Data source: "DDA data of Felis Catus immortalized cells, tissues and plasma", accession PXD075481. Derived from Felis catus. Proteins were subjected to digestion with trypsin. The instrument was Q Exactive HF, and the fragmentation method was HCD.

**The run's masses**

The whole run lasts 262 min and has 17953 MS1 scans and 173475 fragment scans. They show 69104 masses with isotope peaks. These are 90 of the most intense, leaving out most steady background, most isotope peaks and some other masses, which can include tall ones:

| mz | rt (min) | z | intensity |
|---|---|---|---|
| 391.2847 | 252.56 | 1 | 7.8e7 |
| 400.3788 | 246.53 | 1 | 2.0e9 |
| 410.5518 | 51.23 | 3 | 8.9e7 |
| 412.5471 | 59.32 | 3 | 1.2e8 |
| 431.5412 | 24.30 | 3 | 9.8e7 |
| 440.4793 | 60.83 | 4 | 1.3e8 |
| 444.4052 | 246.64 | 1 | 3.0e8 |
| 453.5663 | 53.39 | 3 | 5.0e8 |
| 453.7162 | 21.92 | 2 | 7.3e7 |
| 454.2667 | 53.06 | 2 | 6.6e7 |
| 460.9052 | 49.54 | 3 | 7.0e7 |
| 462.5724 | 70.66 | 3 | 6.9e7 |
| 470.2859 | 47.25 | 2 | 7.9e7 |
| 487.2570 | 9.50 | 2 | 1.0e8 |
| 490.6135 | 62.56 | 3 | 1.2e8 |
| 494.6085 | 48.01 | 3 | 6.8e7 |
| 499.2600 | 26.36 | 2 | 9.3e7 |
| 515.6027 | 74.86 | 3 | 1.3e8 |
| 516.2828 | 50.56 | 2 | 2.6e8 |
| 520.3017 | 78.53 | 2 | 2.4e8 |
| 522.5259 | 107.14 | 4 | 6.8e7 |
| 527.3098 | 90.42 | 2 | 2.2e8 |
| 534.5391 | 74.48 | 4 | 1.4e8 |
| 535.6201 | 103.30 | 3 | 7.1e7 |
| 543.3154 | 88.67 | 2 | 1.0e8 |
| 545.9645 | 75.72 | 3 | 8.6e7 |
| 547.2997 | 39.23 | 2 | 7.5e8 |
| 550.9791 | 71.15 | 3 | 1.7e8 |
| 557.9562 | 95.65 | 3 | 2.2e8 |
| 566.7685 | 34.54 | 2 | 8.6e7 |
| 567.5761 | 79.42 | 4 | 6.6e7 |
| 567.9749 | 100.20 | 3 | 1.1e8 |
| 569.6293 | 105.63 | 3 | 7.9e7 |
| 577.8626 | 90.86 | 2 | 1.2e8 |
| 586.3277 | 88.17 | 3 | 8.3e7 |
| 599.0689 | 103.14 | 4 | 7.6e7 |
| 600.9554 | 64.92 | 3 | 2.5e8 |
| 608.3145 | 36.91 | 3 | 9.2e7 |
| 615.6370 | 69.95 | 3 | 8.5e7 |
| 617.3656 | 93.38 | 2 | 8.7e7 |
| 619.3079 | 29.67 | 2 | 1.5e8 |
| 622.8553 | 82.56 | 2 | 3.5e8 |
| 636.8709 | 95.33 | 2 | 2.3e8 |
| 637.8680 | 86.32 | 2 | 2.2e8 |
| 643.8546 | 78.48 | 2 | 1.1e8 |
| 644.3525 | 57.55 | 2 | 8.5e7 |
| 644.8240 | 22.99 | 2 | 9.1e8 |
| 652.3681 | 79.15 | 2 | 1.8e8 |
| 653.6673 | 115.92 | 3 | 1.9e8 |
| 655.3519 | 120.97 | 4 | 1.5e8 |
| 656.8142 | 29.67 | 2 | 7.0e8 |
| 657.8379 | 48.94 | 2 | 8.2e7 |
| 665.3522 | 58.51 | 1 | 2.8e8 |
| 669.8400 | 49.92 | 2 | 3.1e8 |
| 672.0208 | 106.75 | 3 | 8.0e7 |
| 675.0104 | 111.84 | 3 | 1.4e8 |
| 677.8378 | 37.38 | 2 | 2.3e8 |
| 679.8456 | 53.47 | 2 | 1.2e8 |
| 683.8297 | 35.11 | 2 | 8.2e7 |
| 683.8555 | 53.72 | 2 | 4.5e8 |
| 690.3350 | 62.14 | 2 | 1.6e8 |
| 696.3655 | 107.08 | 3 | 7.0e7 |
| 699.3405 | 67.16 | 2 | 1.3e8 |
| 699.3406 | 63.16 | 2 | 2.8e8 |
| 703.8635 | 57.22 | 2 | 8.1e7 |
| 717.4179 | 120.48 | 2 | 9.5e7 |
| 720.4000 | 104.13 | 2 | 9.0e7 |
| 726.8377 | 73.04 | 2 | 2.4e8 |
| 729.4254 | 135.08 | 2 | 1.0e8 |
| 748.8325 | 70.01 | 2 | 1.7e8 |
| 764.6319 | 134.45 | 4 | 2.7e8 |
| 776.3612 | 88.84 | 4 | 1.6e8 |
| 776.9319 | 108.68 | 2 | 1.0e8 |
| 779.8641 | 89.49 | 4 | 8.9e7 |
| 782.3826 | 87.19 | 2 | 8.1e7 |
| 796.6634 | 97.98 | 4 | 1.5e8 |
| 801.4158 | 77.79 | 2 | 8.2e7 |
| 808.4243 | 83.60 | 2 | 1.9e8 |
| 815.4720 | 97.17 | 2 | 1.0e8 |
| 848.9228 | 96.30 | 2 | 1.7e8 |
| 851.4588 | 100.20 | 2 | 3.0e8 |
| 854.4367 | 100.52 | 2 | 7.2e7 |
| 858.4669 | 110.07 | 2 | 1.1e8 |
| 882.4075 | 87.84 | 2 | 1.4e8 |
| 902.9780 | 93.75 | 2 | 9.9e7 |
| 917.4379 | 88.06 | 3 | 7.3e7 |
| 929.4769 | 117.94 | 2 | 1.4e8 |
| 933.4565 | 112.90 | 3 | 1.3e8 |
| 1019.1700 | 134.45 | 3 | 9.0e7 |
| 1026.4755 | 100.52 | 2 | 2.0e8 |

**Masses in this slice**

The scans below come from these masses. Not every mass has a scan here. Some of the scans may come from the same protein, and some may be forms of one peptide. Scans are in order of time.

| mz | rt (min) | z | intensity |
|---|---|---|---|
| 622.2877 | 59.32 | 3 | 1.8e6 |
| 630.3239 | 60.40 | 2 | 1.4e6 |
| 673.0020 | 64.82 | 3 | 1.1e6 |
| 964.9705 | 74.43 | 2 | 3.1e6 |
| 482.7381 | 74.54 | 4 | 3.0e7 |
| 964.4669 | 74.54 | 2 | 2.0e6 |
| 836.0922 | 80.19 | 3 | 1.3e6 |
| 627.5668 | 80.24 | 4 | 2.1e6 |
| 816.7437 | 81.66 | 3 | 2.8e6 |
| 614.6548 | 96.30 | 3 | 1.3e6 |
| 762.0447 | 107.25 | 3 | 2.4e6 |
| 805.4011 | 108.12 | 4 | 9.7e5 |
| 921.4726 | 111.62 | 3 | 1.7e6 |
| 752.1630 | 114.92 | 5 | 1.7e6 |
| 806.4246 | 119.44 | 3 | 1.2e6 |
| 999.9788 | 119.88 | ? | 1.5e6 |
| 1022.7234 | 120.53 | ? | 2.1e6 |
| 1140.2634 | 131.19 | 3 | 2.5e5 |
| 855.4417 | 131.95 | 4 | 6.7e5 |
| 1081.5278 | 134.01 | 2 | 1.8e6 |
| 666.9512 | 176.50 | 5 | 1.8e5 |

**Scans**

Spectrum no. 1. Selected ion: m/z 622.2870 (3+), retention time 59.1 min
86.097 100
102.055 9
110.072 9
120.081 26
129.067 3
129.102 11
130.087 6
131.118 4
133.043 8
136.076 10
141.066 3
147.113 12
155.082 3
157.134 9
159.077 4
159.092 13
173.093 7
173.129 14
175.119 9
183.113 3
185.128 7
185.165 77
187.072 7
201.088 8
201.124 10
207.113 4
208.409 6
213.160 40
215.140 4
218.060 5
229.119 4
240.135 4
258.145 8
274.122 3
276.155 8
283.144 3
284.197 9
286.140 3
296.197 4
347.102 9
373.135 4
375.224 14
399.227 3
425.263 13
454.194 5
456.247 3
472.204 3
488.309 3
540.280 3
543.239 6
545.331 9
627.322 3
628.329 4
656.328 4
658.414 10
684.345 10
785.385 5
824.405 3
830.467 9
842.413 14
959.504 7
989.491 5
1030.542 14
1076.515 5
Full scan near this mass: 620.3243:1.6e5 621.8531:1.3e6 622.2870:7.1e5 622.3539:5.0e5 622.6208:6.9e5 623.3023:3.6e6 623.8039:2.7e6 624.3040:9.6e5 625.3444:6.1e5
Assigned peaks: [(86.097, "immonium L/I"), (120.081, "immonium F"), (173.129, "a2"), (842.413, "y8"), (425.263, "y3"), (201.124, "b2"), (684.345, "y6"), (110.072, "immonium H"), (175.119, "y1"), (102.055, "immonium E"), (347.102, "int(C[Carbamidomethyl]GE)"), (133.043, "immonium C(cam)"), (1076.515, "y10"), (989.491, "y9"), (785.385, "y7"), (296.197, "b3-H2O"), (824.405, "y8-H2O"), (627.322, "y5"), (183.113, "b2-H2O")]
Rank 1: LSLC[Carbamidomethyl]GEESFGTGSDHIR 99%
Source protein: Phosphoglucomutase-1 (PGM1, A0ABI7YCI6)

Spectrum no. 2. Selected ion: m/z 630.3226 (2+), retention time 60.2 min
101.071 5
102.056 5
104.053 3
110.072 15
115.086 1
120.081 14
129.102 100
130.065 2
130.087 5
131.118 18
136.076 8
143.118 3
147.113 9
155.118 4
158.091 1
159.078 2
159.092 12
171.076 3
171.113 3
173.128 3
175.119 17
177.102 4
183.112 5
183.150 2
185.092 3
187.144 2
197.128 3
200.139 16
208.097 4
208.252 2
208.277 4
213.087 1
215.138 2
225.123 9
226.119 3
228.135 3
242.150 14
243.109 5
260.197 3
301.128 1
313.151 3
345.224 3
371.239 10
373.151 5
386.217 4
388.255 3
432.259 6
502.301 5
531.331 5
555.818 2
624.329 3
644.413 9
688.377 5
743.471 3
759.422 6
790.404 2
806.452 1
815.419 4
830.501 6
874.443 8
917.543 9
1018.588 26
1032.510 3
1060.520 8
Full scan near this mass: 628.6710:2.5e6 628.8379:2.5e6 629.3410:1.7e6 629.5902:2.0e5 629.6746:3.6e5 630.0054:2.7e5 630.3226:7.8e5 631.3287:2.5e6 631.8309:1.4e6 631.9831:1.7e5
Assigned peaks: [(129.102, "y1-H2O"), (200.139, "b2"), (159.092, "immonium W"), (147.113, "y1"), (1060.520, "y8"), (874.443, "y7"), (759.422, "y6"), (130.087, "y1-NH3"), (502.301, "y4"), (101.071, "immonium Q"), (183.112, "b2-NH3"), (688.377, "y5"), (386.217, "b3"), (388.255, "y3"), (260.197, "y2")]
Rank 1: AKWDAWNQLK 99%
Source protein: Acyl-CoA-binding protein (REEP5, A0ABI7WN12)
Probably co-isolated: LQTSSVLVSGLR, charge 2, m/z 630.37; its peaks: y1 175.119, b2 242.150, y3 345.224, y4 432.259, y6 644.413, y9 917.543, y10 1018.588

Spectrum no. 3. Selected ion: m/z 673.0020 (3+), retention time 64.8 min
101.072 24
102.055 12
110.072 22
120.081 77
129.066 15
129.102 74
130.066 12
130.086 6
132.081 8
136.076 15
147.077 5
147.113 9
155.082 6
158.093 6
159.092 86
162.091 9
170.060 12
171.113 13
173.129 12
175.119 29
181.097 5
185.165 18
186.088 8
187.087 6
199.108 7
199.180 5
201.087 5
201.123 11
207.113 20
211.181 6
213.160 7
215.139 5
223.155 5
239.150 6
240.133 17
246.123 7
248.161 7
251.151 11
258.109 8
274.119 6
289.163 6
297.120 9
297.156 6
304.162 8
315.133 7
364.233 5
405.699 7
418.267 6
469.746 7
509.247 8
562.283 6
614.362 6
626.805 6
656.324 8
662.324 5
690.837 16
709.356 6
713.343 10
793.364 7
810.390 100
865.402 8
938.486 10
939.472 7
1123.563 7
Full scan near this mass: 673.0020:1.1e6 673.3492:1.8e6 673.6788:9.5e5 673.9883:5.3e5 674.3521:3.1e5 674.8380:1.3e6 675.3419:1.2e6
Assigned peaks: [(159.092, "immonium W"), (120.081, "immonium F"), (175.119, "y1"), (102.055, "immonium E"), (865.402, "y7"), (304.162, "y2"), (158.093, "b2++")]
Rank 1: KWENPTPNNAGLEDFER 60%
Source protein: cAMP-dependent protein kinase (PRKACB, A0ABI7XLQ6), if the peptide is right

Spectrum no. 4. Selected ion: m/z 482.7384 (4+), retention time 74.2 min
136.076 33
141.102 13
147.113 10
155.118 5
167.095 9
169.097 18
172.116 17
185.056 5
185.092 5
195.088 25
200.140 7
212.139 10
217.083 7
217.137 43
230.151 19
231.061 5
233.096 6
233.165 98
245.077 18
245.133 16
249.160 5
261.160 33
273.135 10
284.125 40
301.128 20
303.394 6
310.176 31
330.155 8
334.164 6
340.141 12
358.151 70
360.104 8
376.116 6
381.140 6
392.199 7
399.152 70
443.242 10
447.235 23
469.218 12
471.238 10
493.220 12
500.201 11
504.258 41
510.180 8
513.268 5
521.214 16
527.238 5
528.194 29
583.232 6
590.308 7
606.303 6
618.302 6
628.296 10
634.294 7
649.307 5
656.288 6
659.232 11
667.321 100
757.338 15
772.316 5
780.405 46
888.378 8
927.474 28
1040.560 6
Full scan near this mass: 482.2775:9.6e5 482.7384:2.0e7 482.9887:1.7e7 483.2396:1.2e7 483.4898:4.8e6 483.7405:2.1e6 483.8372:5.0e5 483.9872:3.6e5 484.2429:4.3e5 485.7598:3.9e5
Assigned peaks: [(667.321, "y5"), (358.151, "int(YGH)"), (399.152, "int(PADD)"), (780.405, "y6"), (504.258, "y4"), (284.125, "int(PAD)"), (136.076, "immonium Y"), (310.176, "y2"), (528.194, "int(PADDE)"), (927.474, "y7"), (447.235, "y3"), (230.151, "b2"), (521.214, "int(YGHY)"), (757.338, "b7"), (659.232, "int(PADDEM)"), (212.139, "b2-H2O"), (147.113, "y1"), (471.238, "int(IYGH)"), (628.296, "b6"), (360.104, "int(DDE)"), (888.378, "b8"), (392.199, "int(MLF)"), (334.164, "y5++"), (376.116, "int(DEM)"), (1040.560, "y8"), (513.268, "b5")]
Rank 1: TKPADDEMLFIYGHYK 99%
Source protein: Acyl-CoA-binding protein (REEP5, A0ABI7WN12)

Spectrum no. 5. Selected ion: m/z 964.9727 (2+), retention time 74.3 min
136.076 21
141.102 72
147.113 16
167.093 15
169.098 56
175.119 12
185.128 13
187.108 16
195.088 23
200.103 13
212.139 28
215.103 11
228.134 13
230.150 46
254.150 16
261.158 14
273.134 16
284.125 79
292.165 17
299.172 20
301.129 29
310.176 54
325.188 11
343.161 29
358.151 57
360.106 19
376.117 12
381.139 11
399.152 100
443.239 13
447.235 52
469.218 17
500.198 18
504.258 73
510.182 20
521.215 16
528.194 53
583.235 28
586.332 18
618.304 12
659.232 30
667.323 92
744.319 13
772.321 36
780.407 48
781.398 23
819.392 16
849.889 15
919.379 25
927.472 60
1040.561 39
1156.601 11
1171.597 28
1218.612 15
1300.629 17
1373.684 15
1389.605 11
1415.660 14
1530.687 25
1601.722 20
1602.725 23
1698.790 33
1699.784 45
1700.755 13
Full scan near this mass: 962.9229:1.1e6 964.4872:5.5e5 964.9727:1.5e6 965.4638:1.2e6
Assigned peaks: [(399.152, "int(PADD)"), (667.323, "y5"), (284.125, "int(PAD)"), (504.258, "y4"), (927.472, "y7"), (358.151, "int(YGH)"), (310.176, "y2"), (528.194, "int(PADDE)"), (447.235, "y3"), (780.407, "y6"), (230.150, "b2"), (1699.784, "y14 M+1"), (1040.561, "y8"), (1698.790, "y14"), (659.232, "int(PADDEM)"), (1171.597, "y9"), (212.139, "b2-H2O"), (1530.687, "y12"), (1602.725, "y13 M+1"), (136.076, "immonium Y"), (1601.722, "y13"), (360.106, "int(DDE)"), (292.165, "y2-H2O"), (1300.629, "y10"), (147.113, "y1"), (521.215, "int(YGHY)"), (849.889, "y14++"), (1415.660, "y11"), (376.117, "int(DEM)")]
Rank 1: TKPADDEMLFIYGHYK at M+1 99%
Source protein: Acyl-CoA-binding protein (REEP5, A0ABI7WN12)

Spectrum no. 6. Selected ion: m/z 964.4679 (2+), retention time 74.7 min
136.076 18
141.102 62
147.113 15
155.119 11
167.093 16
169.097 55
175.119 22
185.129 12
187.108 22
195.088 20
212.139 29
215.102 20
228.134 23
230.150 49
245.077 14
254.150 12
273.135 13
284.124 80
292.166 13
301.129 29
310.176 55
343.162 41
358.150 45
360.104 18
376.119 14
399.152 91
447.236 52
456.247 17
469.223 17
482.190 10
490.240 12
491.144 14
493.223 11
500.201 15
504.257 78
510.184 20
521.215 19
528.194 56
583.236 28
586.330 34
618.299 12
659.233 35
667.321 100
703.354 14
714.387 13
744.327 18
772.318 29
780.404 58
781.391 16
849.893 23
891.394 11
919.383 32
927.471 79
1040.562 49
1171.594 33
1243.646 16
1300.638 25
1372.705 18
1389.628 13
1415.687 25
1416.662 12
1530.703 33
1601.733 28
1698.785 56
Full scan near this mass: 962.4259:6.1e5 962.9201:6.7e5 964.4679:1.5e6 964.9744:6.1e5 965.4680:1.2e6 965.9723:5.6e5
The same neutral mass as scan 4, in a different charge state and at about the same time. Shared peaks include scan 4's y1, y2, y3, y4, y5, y6, y7 and y8.
Assigned peaks: [(667.321, "y5"), (399.152, "int(PADD)"), (284.124, "int(PAD)"), (927.471, "y7"), (504.257, "y4"), (141.102, "int(PA-CO)"), (780.404, "y6"), (528.194, "int(PADDE)"), (1698.785, "y14"), (169.097, "int(PA)"), (310.176, "y2"), (447.236, "y3"), (1040.562, "y8"), (230.150, "b2"), (358.150, "int(YGH)"), (659.233, "int(PADDEM)"), (1530.703, "y12"), (1171.594, "y9"), (212.139, "b2-H2O"), (301.129, "int(HY)"), (1601.733, "y13"), (1300.638, "y10"), (849.893, "y14++"), (195.088, "int(GH)"), (521.215, "int(YGHY)"), (136.076, "immonium Y"), (360.104, "int(DDE)"), (167.093, "int(GH-CO)"), (147.113, "y1"), (245.077, "int(DE)"), (376.119, "int(DEM)"), (491.144, "int(DDEM)"), (292.166, "y2-H2O"), (273.135, "int(HY-CO)")]
Rank 1: TKPADDEMLFIYGHYK 99%
Source protein: Acyl-CoA-binding protein (REEP5, A0ABI7WN12)

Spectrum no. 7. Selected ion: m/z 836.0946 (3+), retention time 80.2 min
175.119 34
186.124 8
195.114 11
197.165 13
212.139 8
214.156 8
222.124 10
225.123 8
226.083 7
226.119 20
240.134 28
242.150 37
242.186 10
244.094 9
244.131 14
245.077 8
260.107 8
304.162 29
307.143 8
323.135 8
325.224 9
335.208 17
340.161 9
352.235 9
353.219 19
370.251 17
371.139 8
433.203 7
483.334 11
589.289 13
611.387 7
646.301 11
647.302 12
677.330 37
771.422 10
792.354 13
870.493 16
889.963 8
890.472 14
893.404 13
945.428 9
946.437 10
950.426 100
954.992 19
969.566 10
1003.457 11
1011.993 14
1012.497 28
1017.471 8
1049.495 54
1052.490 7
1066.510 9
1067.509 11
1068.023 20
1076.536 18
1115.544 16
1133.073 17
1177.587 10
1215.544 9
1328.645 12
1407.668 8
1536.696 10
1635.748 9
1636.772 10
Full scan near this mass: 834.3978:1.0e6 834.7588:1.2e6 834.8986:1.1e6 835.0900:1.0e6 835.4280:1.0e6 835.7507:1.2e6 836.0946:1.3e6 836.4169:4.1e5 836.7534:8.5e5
Assigned peaks: [(950.426, "y8"), (1049.495, "y9"), (242.150, "int(LQ)"), (677.330, "y5"), (175.119, "y1"), (304.162, "y2"), (353.219, "b3-NH3"), (370.251, "b3"), (870.493, "b7"), (244.131, "int(DK)"), (589.289, "y10++"), (792.354, "y6"), (893.404, "y7"), (1328.645, "b11"), (1003.457, "y17-NH3++"), (483.334, "b4"), (242.186, "b2"), (1536.696, "y13"), (771.422, "b6"), (969.566, "b8"), (1177.587, "y10"), (352.235, "b3-H2O"), (1635.748, "y14"), (260.107, "int(C[Carbamidomethyl]V)"), (214.156, "int(LQ-CO)"), (1407.668, "y12"), (245.077, "int(ED)"), (611.387, "b5"), (433.203, "y3")]
Rank 1: KLQIQC[Carbamidomethyl]VVEDDKVGTDMLEER at M+1 99%
Source protein: Elongation factor 1-beta (EEF1B2, A0ABI7ZC41)

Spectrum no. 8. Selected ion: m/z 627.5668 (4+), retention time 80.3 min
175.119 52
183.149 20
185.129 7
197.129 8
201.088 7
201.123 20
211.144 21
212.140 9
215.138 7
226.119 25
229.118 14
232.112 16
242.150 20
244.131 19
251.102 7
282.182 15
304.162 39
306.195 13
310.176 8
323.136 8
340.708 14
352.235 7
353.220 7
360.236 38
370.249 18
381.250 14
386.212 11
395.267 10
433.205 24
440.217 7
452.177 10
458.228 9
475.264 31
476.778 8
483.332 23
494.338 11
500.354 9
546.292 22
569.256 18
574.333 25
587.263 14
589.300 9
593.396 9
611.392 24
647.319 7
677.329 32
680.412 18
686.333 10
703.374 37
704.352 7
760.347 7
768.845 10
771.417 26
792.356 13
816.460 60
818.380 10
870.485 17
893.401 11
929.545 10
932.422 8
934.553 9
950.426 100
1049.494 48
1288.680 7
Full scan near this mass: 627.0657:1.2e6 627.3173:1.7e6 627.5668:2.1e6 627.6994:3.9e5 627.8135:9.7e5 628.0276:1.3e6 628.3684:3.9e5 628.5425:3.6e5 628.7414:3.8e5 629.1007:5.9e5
Assigned peaks: [(950.426, "y8"), (175.119, "y1"), (1049.494, "y9"), (304.162, "y2"), (677.329, "y5"), (771.417, "b6"), (611.392, "b5"), (433.205, "y3"), (483.332, "b4"), (546.292, "y4"), (201.123, "int(VE-CO)"), (242.150, "int(LQ)"), (244.131, "int(DK)"), (370.249, "b3"), (870.485, "b7"), (229.118, "int(VE)"), (306.195, "b5++"), (792.356, "y6"), (386.212, "b6++"), (893.401, "y7"), (818.380, "y14++"), (768.845, "y13++"), (589.300, "y10++"), (458.228, "int(DDKV)"), (932.422, "y8-H2O"), (352.235, "b3-H2O"), (353.220, "b3-NH3"), (760.347, "y13-NH3++")]
Rank 1: KLQIQC[Carbamidomethyl]VVEDDKVGTDMLEER at M+2 99%
Source protein: Elongation factor 1-beta (EEF1B2, A0ABI7ZC41)

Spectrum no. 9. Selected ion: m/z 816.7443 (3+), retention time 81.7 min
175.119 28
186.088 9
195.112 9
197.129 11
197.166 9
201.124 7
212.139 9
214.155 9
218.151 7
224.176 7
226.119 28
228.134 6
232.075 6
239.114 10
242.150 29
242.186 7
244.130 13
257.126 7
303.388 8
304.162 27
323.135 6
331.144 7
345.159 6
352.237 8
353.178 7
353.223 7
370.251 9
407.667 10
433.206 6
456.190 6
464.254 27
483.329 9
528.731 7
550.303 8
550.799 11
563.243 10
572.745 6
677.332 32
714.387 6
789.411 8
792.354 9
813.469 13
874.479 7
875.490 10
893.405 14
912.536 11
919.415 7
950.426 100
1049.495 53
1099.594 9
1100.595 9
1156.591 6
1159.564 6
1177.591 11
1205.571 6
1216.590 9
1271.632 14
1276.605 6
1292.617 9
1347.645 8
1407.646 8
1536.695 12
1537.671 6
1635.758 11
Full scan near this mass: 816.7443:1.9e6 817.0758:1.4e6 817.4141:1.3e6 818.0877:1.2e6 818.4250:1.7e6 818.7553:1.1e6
Assigned peaks: [(950.426, "y8"), (1049.495, "y9"), (677.332, "y5"), (242.150, "int(LQ)"), (175.119, "y1"), (304.162, "y2"), (893.405, "y7"), (1271.632, "b11"), (244.130, "int(DK)"), (813.469, "b7"), (1536.695, "y13"), (1177.591, "y10"), (1635.758, "y14"), (912.536, "b8"), (483.329, "b4"), (1292.617, "y11"), (792.354, "y6"), (214.155, "int(LQ-CO)"), (352.237, "b3-H2O"), (1407.646, "y12"), (242.186, "b2"), (331.144, "int(QCV)"), (919.415, "y16++"), (224.176, "b2-H2O"), (353.223, "b3-NH3"), (345.159, "int(IQC)"), (433.206, "y3"), (232.075, "int(QC)")]
Rank 1: KLQIQCVVEDDKVGTDMLEER 99%
Source protein: Elongation factor 1-beta (EEF1B2, A0ABI7ZC41)

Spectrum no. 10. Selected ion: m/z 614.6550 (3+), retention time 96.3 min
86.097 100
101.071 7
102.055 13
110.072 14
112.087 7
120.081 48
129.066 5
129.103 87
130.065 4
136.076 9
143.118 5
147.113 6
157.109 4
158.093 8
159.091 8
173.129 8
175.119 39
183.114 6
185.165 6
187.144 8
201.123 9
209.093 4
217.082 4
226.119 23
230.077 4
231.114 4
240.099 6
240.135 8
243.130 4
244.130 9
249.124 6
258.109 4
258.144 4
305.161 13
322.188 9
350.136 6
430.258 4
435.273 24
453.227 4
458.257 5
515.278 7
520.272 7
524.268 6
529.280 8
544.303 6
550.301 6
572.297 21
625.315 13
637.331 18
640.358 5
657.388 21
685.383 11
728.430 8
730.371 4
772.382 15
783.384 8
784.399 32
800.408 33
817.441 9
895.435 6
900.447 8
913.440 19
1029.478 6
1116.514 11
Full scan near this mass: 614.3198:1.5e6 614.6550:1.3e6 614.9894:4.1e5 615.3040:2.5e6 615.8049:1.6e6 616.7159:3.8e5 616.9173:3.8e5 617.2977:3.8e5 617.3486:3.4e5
Assigned peaks: none made
Rank 1: unidentified

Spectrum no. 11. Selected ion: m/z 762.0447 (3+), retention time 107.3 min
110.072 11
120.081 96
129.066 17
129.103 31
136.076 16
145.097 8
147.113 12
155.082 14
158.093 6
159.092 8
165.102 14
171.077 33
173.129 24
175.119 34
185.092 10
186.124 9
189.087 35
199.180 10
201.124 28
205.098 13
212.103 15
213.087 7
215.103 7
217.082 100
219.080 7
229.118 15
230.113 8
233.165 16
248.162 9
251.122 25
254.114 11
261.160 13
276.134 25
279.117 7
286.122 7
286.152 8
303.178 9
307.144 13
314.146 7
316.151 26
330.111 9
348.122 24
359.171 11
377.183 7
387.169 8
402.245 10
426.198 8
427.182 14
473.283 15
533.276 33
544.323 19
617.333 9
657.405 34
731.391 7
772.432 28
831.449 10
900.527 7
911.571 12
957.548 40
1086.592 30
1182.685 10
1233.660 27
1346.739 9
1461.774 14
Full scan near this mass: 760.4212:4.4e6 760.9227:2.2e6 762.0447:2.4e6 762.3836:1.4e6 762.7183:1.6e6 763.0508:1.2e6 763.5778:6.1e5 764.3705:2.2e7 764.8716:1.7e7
Assigned peaks: [(217.082, "b2"), (120.081, "immonium F"), (957.548, "y9"), (189.087, "a2"), (657.405, "y6"), (175.119, "y1"), (1086.592, "y10"), (201.124, "int(TV)"), (772.432, "y7"), (1233.660, "y11"), (316.151, "int(TVD)"), (276.134, "int(FQ)"), (251.122, "int(MF-CO)"), (348.122, "b3"), (173.129, "int(TV-CO)"), (544.323, "y5"), (233.165, "int(LF-CO)"), (212.103, "int(QT-H2O)"), (473.283, "y4"), (229.118, "int(DL)"), (1461.774, "y13"), (261.160, "int(LF)"), (359.171, "int(FQT-H2O)"), (402.245, "y3"), (831.449, "y15++"), (330.111, "b3-H2O"), (303.178, "y2"), (1346.739, "y12"), (186.124, "int(GK)"), (617.333, "y11++"), (230.113, "int(QT)"), (286.152, "y2-NH3"), (900.527, "y8"), (377.183, "int(FQT)"), (215.103, "int(VD)"), (731.391, "y13++"), (279.117, "int(MF)"), (158.093, "y1-NH3")]
Rank 1: TDMFQTVDLFEGKDLAAVQR 99%
Source protein: Transgelin (TAGLN, A0ABI8ADB1)

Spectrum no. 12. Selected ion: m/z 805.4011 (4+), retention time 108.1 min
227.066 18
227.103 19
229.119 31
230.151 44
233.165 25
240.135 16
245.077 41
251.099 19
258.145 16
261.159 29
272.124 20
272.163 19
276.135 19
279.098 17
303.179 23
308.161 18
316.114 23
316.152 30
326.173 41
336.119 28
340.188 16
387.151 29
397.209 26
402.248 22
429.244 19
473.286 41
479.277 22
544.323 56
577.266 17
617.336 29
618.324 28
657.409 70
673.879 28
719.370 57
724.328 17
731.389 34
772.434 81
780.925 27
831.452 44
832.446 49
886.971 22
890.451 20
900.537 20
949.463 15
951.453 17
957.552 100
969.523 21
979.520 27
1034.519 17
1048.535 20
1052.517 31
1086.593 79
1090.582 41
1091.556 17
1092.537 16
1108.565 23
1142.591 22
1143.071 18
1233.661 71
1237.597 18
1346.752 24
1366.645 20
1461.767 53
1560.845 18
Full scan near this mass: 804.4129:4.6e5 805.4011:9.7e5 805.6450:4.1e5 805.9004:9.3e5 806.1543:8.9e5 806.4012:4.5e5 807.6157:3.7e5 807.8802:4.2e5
Compared with scan 11, the neutral mass is about 934.46 Da heavier. Recurring here: that scan's y9, y10, y11, y11++, y12, y13, y13++ and y15++.
Assigned peaks: [(957.552, "y9"), (772.434, "y7"), (1086.593, "y10"), (1233.661, "y11"), (657.409, "y6"), (544.323, "y5"), (1461.767, "y13"), (230.151, "int(TK)"), (831.452, "y15++"), (245.077, "int(ED)"), (473.286, "y4"), (731.389, "y13++"), (229.119, "int(DL)"), (316.152, "int(TVD)"), (387.151, "b4"), (617.336, "y11++"), (261.159, "int(LF)"), (336.119, "int(DYG)"), (673.879, "y12++"), (780.925, "y14++"), (233.165, "int(LF-CO)"), (1346.752, "y12"), (303.179, "y2"), (316.114, "int(AED)"), (886.971, "y16-NH3++"), (479.277, "y9++"), (402.248, "y3"), (900.537, "y8"), (272.124, "b3"), (890.451, "y24+++"), (276.135, "int(FQ)"), (1560.845, "y14"), (227.066, "int(ED-H2O)"), (1034.519, "y18++"), (279.098, "int(DY)"), (258.145, "int(GVT)"), (240.135, "int(GVT-H2O)")]
Rank 1: AAEDYGVTKTDMFQTVDLFEGKDLAAVQR 99%
Source protein: Transgelin (TAGLN, A0ABI8ADB1)
Probably co-isolated: ETLAVNYEKEEEFLTNELSR, charge 3, m/z 805.41; its peaks: y5 618.324, y6 719.370, y8 979.520, b9 1048.535, y9 1108.565, y11 1366.645

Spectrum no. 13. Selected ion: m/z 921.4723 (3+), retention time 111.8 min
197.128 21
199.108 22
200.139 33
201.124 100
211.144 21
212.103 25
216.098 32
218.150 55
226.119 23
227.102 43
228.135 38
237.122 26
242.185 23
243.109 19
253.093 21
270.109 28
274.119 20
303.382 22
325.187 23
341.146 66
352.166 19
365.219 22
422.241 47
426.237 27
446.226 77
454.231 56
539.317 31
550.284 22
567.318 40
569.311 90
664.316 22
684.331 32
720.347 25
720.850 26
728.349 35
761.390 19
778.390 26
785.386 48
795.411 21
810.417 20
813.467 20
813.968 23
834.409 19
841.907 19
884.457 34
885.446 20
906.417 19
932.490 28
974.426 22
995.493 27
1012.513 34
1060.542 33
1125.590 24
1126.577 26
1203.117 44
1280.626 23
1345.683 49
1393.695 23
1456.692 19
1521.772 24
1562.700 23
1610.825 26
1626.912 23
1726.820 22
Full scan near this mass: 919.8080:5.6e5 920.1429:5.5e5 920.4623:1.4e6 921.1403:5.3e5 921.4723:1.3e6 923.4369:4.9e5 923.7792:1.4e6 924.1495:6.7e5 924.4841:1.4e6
Assigned peaks: none made
Rank 1: no reliable match

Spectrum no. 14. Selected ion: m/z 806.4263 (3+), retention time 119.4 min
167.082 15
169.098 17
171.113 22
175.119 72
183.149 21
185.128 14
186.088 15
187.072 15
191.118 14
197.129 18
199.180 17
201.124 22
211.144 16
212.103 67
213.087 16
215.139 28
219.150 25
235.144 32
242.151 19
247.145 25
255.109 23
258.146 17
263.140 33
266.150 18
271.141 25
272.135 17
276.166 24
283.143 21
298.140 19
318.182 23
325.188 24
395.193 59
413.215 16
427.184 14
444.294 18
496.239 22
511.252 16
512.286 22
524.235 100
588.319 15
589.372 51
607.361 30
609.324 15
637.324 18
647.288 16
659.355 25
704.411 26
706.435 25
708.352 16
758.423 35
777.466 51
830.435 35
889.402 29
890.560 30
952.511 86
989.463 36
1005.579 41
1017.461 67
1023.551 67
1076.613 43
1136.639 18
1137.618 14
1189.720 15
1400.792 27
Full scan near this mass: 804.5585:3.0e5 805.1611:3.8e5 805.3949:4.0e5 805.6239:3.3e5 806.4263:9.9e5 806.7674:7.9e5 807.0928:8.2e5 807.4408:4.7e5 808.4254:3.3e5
Assigned peaks: [(175.119, "y1"), (1017.461, "b9"), (777.466, "y7"), (1076.613, "y10"), (1005.579, "y9"), (989.463, "a9"), (607.361, "y5"), (890.560, "y8"), (889.402, "b8"), (1400.792, "y13"), (706.435, "y6"), (325.188, "int(PNL)"), (255.109, "b2-NH3"), (444.294, "y4"), (272.135, "b2"), (511.252, "int(PNLAD)")]
Rank 1: DRPFMGGQQPNLADLAVYGVLR 99%
Source protein: Prostaglandin E synthase 2 (PTGES2, A0ABI7YMH3)

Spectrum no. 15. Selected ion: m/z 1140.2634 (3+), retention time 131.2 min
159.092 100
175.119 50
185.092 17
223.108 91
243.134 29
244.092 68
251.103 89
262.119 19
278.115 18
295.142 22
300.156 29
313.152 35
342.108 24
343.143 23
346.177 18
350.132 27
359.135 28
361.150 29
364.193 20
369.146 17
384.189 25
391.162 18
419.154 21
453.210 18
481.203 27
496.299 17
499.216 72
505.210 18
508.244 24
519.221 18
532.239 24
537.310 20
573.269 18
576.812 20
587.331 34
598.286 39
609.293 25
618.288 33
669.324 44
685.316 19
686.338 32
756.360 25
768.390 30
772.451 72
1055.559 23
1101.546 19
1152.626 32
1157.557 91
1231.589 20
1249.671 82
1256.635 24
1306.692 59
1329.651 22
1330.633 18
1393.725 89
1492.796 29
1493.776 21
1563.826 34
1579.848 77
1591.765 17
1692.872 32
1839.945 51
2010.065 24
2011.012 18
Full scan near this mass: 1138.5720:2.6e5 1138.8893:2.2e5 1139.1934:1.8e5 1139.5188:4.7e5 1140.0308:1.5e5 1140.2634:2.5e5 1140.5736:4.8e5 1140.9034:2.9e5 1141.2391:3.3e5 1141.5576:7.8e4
Assigned peaks: [(223.108, "a2"), (1393.725, "y13"), (251.103, "b2"), (1249.671, "y11"), (499.216, "int(PSQAD)"), (772.451, "y6"), (1306.692, "y12"), (1839.945, "y17"), (175.119, "y1"), (598.286, "int(PSQADV)"), (313.152, "int(PSQ)"), (1563.826, "y15"), (1152.626, "y10"), (1692.872, "y16"), (1492.796, "y14"), (300.156, "int(IEG)"), (384.189, "int(PSQA)"), (2010.065, "y19"), (532.239, "b5-H2O"), (1055.559, "y9"), (295.142, "int(PSQ-H2O)"), (576.812, "y10++"), (346.177, "b3-H2O"), (496.299, "y4")]
Rank 1: SYIEGYVPSQADVAVFEAVSGPPPADLYHALR 90%
Source protein: Elongation factor 1-beta (EEF1B2, A0ABI7ZC41)

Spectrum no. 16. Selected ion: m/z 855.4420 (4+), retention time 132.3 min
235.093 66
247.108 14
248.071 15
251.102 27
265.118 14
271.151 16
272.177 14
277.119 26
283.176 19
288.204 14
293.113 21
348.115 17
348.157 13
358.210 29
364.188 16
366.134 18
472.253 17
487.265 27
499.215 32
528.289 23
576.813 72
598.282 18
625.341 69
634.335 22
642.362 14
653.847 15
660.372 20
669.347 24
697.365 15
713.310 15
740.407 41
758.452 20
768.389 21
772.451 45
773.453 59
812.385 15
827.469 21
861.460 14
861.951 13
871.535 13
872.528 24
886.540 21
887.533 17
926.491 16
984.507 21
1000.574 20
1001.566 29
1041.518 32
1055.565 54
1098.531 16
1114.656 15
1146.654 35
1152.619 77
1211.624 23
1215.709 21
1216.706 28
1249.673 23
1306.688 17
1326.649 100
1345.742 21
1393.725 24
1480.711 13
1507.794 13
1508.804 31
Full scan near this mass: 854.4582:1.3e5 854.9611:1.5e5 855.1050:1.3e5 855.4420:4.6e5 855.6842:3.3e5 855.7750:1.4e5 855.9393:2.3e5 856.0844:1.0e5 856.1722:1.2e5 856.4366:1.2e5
Same neutral mass as scan 15, at another charge. Recurring here: scan 15's b2, y6, y9, y10, y10++, y11, y12 and y13.
Assigned peaks: [(1152.619, "y10"), (576.813, "y10++"), (625.341, "y11++"), (1055.565, "y9"), (772.451, "y6"), (499.215, "int(PSQAD)"), (251.102, "b2"), (1393.725, "y13"), (1249.673, "y11"), (528.289, "y9++"), (598.282, "int(PSQADV)"), (1306.688, "y12"), (364.188, "b3"), (713.310, "b6"), (812.385, "b7"), (653.847, "y12++"), (697.365, "y13++"), (288.204, "y2"), (348.157, "int(FEA)"), (1480.711, "b14")]
Rank 1: SYIEGYVPSQADVAVFEAVSGPPPADLYHALR 90%
Source protein: Elongation factor 1-beta (EEF1B2, A0ABI7ZC41)

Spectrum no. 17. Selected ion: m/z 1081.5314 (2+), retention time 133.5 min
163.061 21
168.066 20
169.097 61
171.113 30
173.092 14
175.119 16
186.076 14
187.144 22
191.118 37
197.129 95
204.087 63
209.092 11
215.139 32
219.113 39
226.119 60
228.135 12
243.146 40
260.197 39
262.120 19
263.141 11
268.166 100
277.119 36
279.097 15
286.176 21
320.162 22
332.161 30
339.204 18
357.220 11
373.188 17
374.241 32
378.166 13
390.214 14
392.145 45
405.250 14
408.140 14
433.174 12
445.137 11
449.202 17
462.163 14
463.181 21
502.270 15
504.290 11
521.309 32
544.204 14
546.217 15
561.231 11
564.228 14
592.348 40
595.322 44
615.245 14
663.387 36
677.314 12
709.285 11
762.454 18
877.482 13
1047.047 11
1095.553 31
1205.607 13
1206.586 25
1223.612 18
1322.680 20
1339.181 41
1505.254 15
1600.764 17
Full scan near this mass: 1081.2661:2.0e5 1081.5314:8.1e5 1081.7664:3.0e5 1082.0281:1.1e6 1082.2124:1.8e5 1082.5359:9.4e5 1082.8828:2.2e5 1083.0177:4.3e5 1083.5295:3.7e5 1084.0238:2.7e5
Assigned peaks: [(268.166, "b3-H2O"), (197.129, "b2-H2O"), (392.145, "int(FED)"), (592.348, "y5"), (260.197, "y2"), (663.387, "y6"), (521.309, "y4"), (215.139, "b2"), (374.241, "y3"), (1095.553, "y10"), (1206.586, "y11-NH3"), (187.144, "a2"), (320.162, "int(TAF)"), (463.181, "int(AFED)"), (286.176, "b3"), (1322.680, "y12"), (762.454, "y7"), (1223.612, "y11"), (449.202, "int(TAFE)"), (1600.764, "y14"), (408.140, "int(EDY)"), (462.163, "int(QSMD)"), (390.214, "int(FNK)"), (1205.607, "y11-H2O"), (378.166, "int(DYV)"), (877.482, "y8"), (677.314, "b6"), (433.174, "int(SMDV)"), (504.290, "y4-NH3"), (357.220, "y3-NH3")]
Rank 1: ITAFEDYVQSMDVAAFNKI 99%
Source protein: Elongation factor 1-beta (EEF1B2, A0ABI7ZC41)

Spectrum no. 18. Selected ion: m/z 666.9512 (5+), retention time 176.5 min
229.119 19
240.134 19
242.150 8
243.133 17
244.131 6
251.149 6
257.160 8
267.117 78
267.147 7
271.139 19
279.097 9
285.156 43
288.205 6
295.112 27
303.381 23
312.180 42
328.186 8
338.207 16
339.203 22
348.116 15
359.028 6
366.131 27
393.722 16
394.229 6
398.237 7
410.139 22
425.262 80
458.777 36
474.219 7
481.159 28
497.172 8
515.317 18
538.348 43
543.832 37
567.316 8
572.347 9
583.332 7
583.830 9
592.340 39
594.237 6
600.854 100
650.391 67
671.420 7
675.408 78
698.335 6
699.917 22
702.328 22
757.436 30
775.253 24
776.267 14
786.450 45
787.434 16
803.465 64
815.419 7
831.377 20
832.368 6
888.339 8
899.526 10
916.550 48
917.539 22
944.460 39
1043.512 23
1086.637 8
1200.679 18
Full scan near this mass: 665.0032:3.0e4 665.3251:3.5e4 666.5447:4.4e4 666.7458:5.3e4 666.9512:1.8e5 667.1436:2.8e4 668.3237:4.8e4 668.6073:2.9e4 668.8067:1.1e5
Assigned peaks: [(600.854, "y10++"), (425.262, "y3"), (267.117, "a2"), (675.408, "y5"), (650.391, "y11++"), (803.465, "y6"), (916.550, "y7"), (786.450, "y6-NH3"), (285.156, "int(NGL)"), (538.348, "y4"), (312.180, "y2"), (592.340, "y10-NH3++"), (543.832, "y9++"), (458.777, "y7++"), (757.436, "y13++"), (481.159, "int(DSYD)"), (366.131, "int(DSY)"), (295.112, "b2"), (775.253, "b6"), (410.139, "b3"), (699.917, "y12++"), (271.139, "int(VNG)"), (229.119, "int(DI)"), (515.317, "y8++"), (243.133, "int(LE)"), (338.207, "y5++"), (393.722, "y6-NH3++"), (899.526, "y7-NH3"), (279.097, "int(YD)"), (497.172, "b4"), (242.150, "int(LQ)"), (888.339, "b7"), (328.186, "int(DIV)"), (474.219, "int(KDET)"), (251.149, "int(HI)"), (244.131, "int(KD)")]
Rank 1: YMDSYDIVLEKDETLDVVNGLLQHILHR at M+2 99%
Source protein: 5'-nucleotidase (NT5C3A, A0ABI8A2J0)

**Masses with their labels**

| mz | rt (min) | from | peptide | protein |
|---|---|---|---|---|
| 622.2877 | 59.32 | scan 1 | LSLC[Carbamidomethyl]GEESFGTGSDHIR | PGM1 |
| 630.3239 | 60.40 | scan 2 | AKWDAWNQLK | REEP5 |
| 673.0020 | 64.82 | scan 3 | KWENPTPNNAGLEDFER (uncertain) | PRKACB, if the peptide is right |
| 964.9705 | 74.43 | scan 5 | TKPADDEMLFIYGHYK at M+1 | REEP5 |
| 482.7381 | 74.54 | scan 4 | TKPADDEMLFIYGHYK | REEP5 |
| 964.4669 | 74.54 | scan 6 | TKPADDEMLFIYGHYK | REEP5 |
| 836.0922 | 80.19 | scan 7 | KLQIQC[Carbamidomethyl]VVEDDKVGTDMLEER at M+1 | EEF1B2 |
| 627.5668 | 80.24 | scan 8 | KLQIQC[Carbamidomethyl]VVEDDKVGTDMLEER at M+2 | EEF1B2 |
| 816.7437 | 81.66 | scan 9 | KLQIQCVVEDDKVGTDMLEER | EEF1B2 |
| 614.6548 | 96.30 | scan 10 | unknown | - |
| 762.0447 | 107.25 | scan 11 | TDMFQTVDLFEGKDLAAVQR | TAGLN |
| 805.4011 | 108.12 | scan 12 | AAEDYGVTKTDMFQTVDLFEGKDLAAVQR | TAGLN |
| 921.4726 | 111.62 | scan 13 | unknown | - |
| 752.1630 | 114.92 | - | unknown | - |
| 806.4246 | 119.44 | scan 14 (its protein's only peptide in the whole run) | DRPFMGGQQPNLADLAVYGVLR | PTGES2 (rests on one peptide) |
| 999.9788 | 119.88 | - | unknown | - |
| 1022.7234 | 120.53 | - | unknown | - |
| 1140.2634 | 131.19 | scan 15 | SYIEGYVPSQADVAVFEAVSGPPPADLYHALR | EEF1B2 |
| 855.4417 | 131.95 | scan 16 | SYIEGYVPSQADVAVFEAVSGPPPADLYHALR | EEF1B2 |
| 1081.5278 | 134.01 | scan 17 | ITAFEDYVQSMDVAAFNKI | EEF1B2 |
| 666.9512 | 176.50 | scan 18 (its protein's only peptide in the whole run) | YMDSYDIVLEKDETLDVVNGLLQHILHR at M+2 | NT5C3A (rests on one peptide) |

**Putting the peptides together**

- Scans 2, 4, 5 and 6: 2 peptides of Acyl-CoA-binding protein (REEP5, A0ABI7WN12). These scans cover residues 108-123 and 144-153 of its 177 residues.
- Scans 7, 8, 9, 15, 16 and 17: 3 peptides of Elongation factor 1-beta (EEF1B2, A0ABI7ZC41). These scans cover residues 23-54 and 186-225 of its 225 residues.
- Scans 11 and 12: 2 peptides of Transgelin (TAGLN, A0ABI8ADB1). These scans cover residues 129-157 of its 230 residues.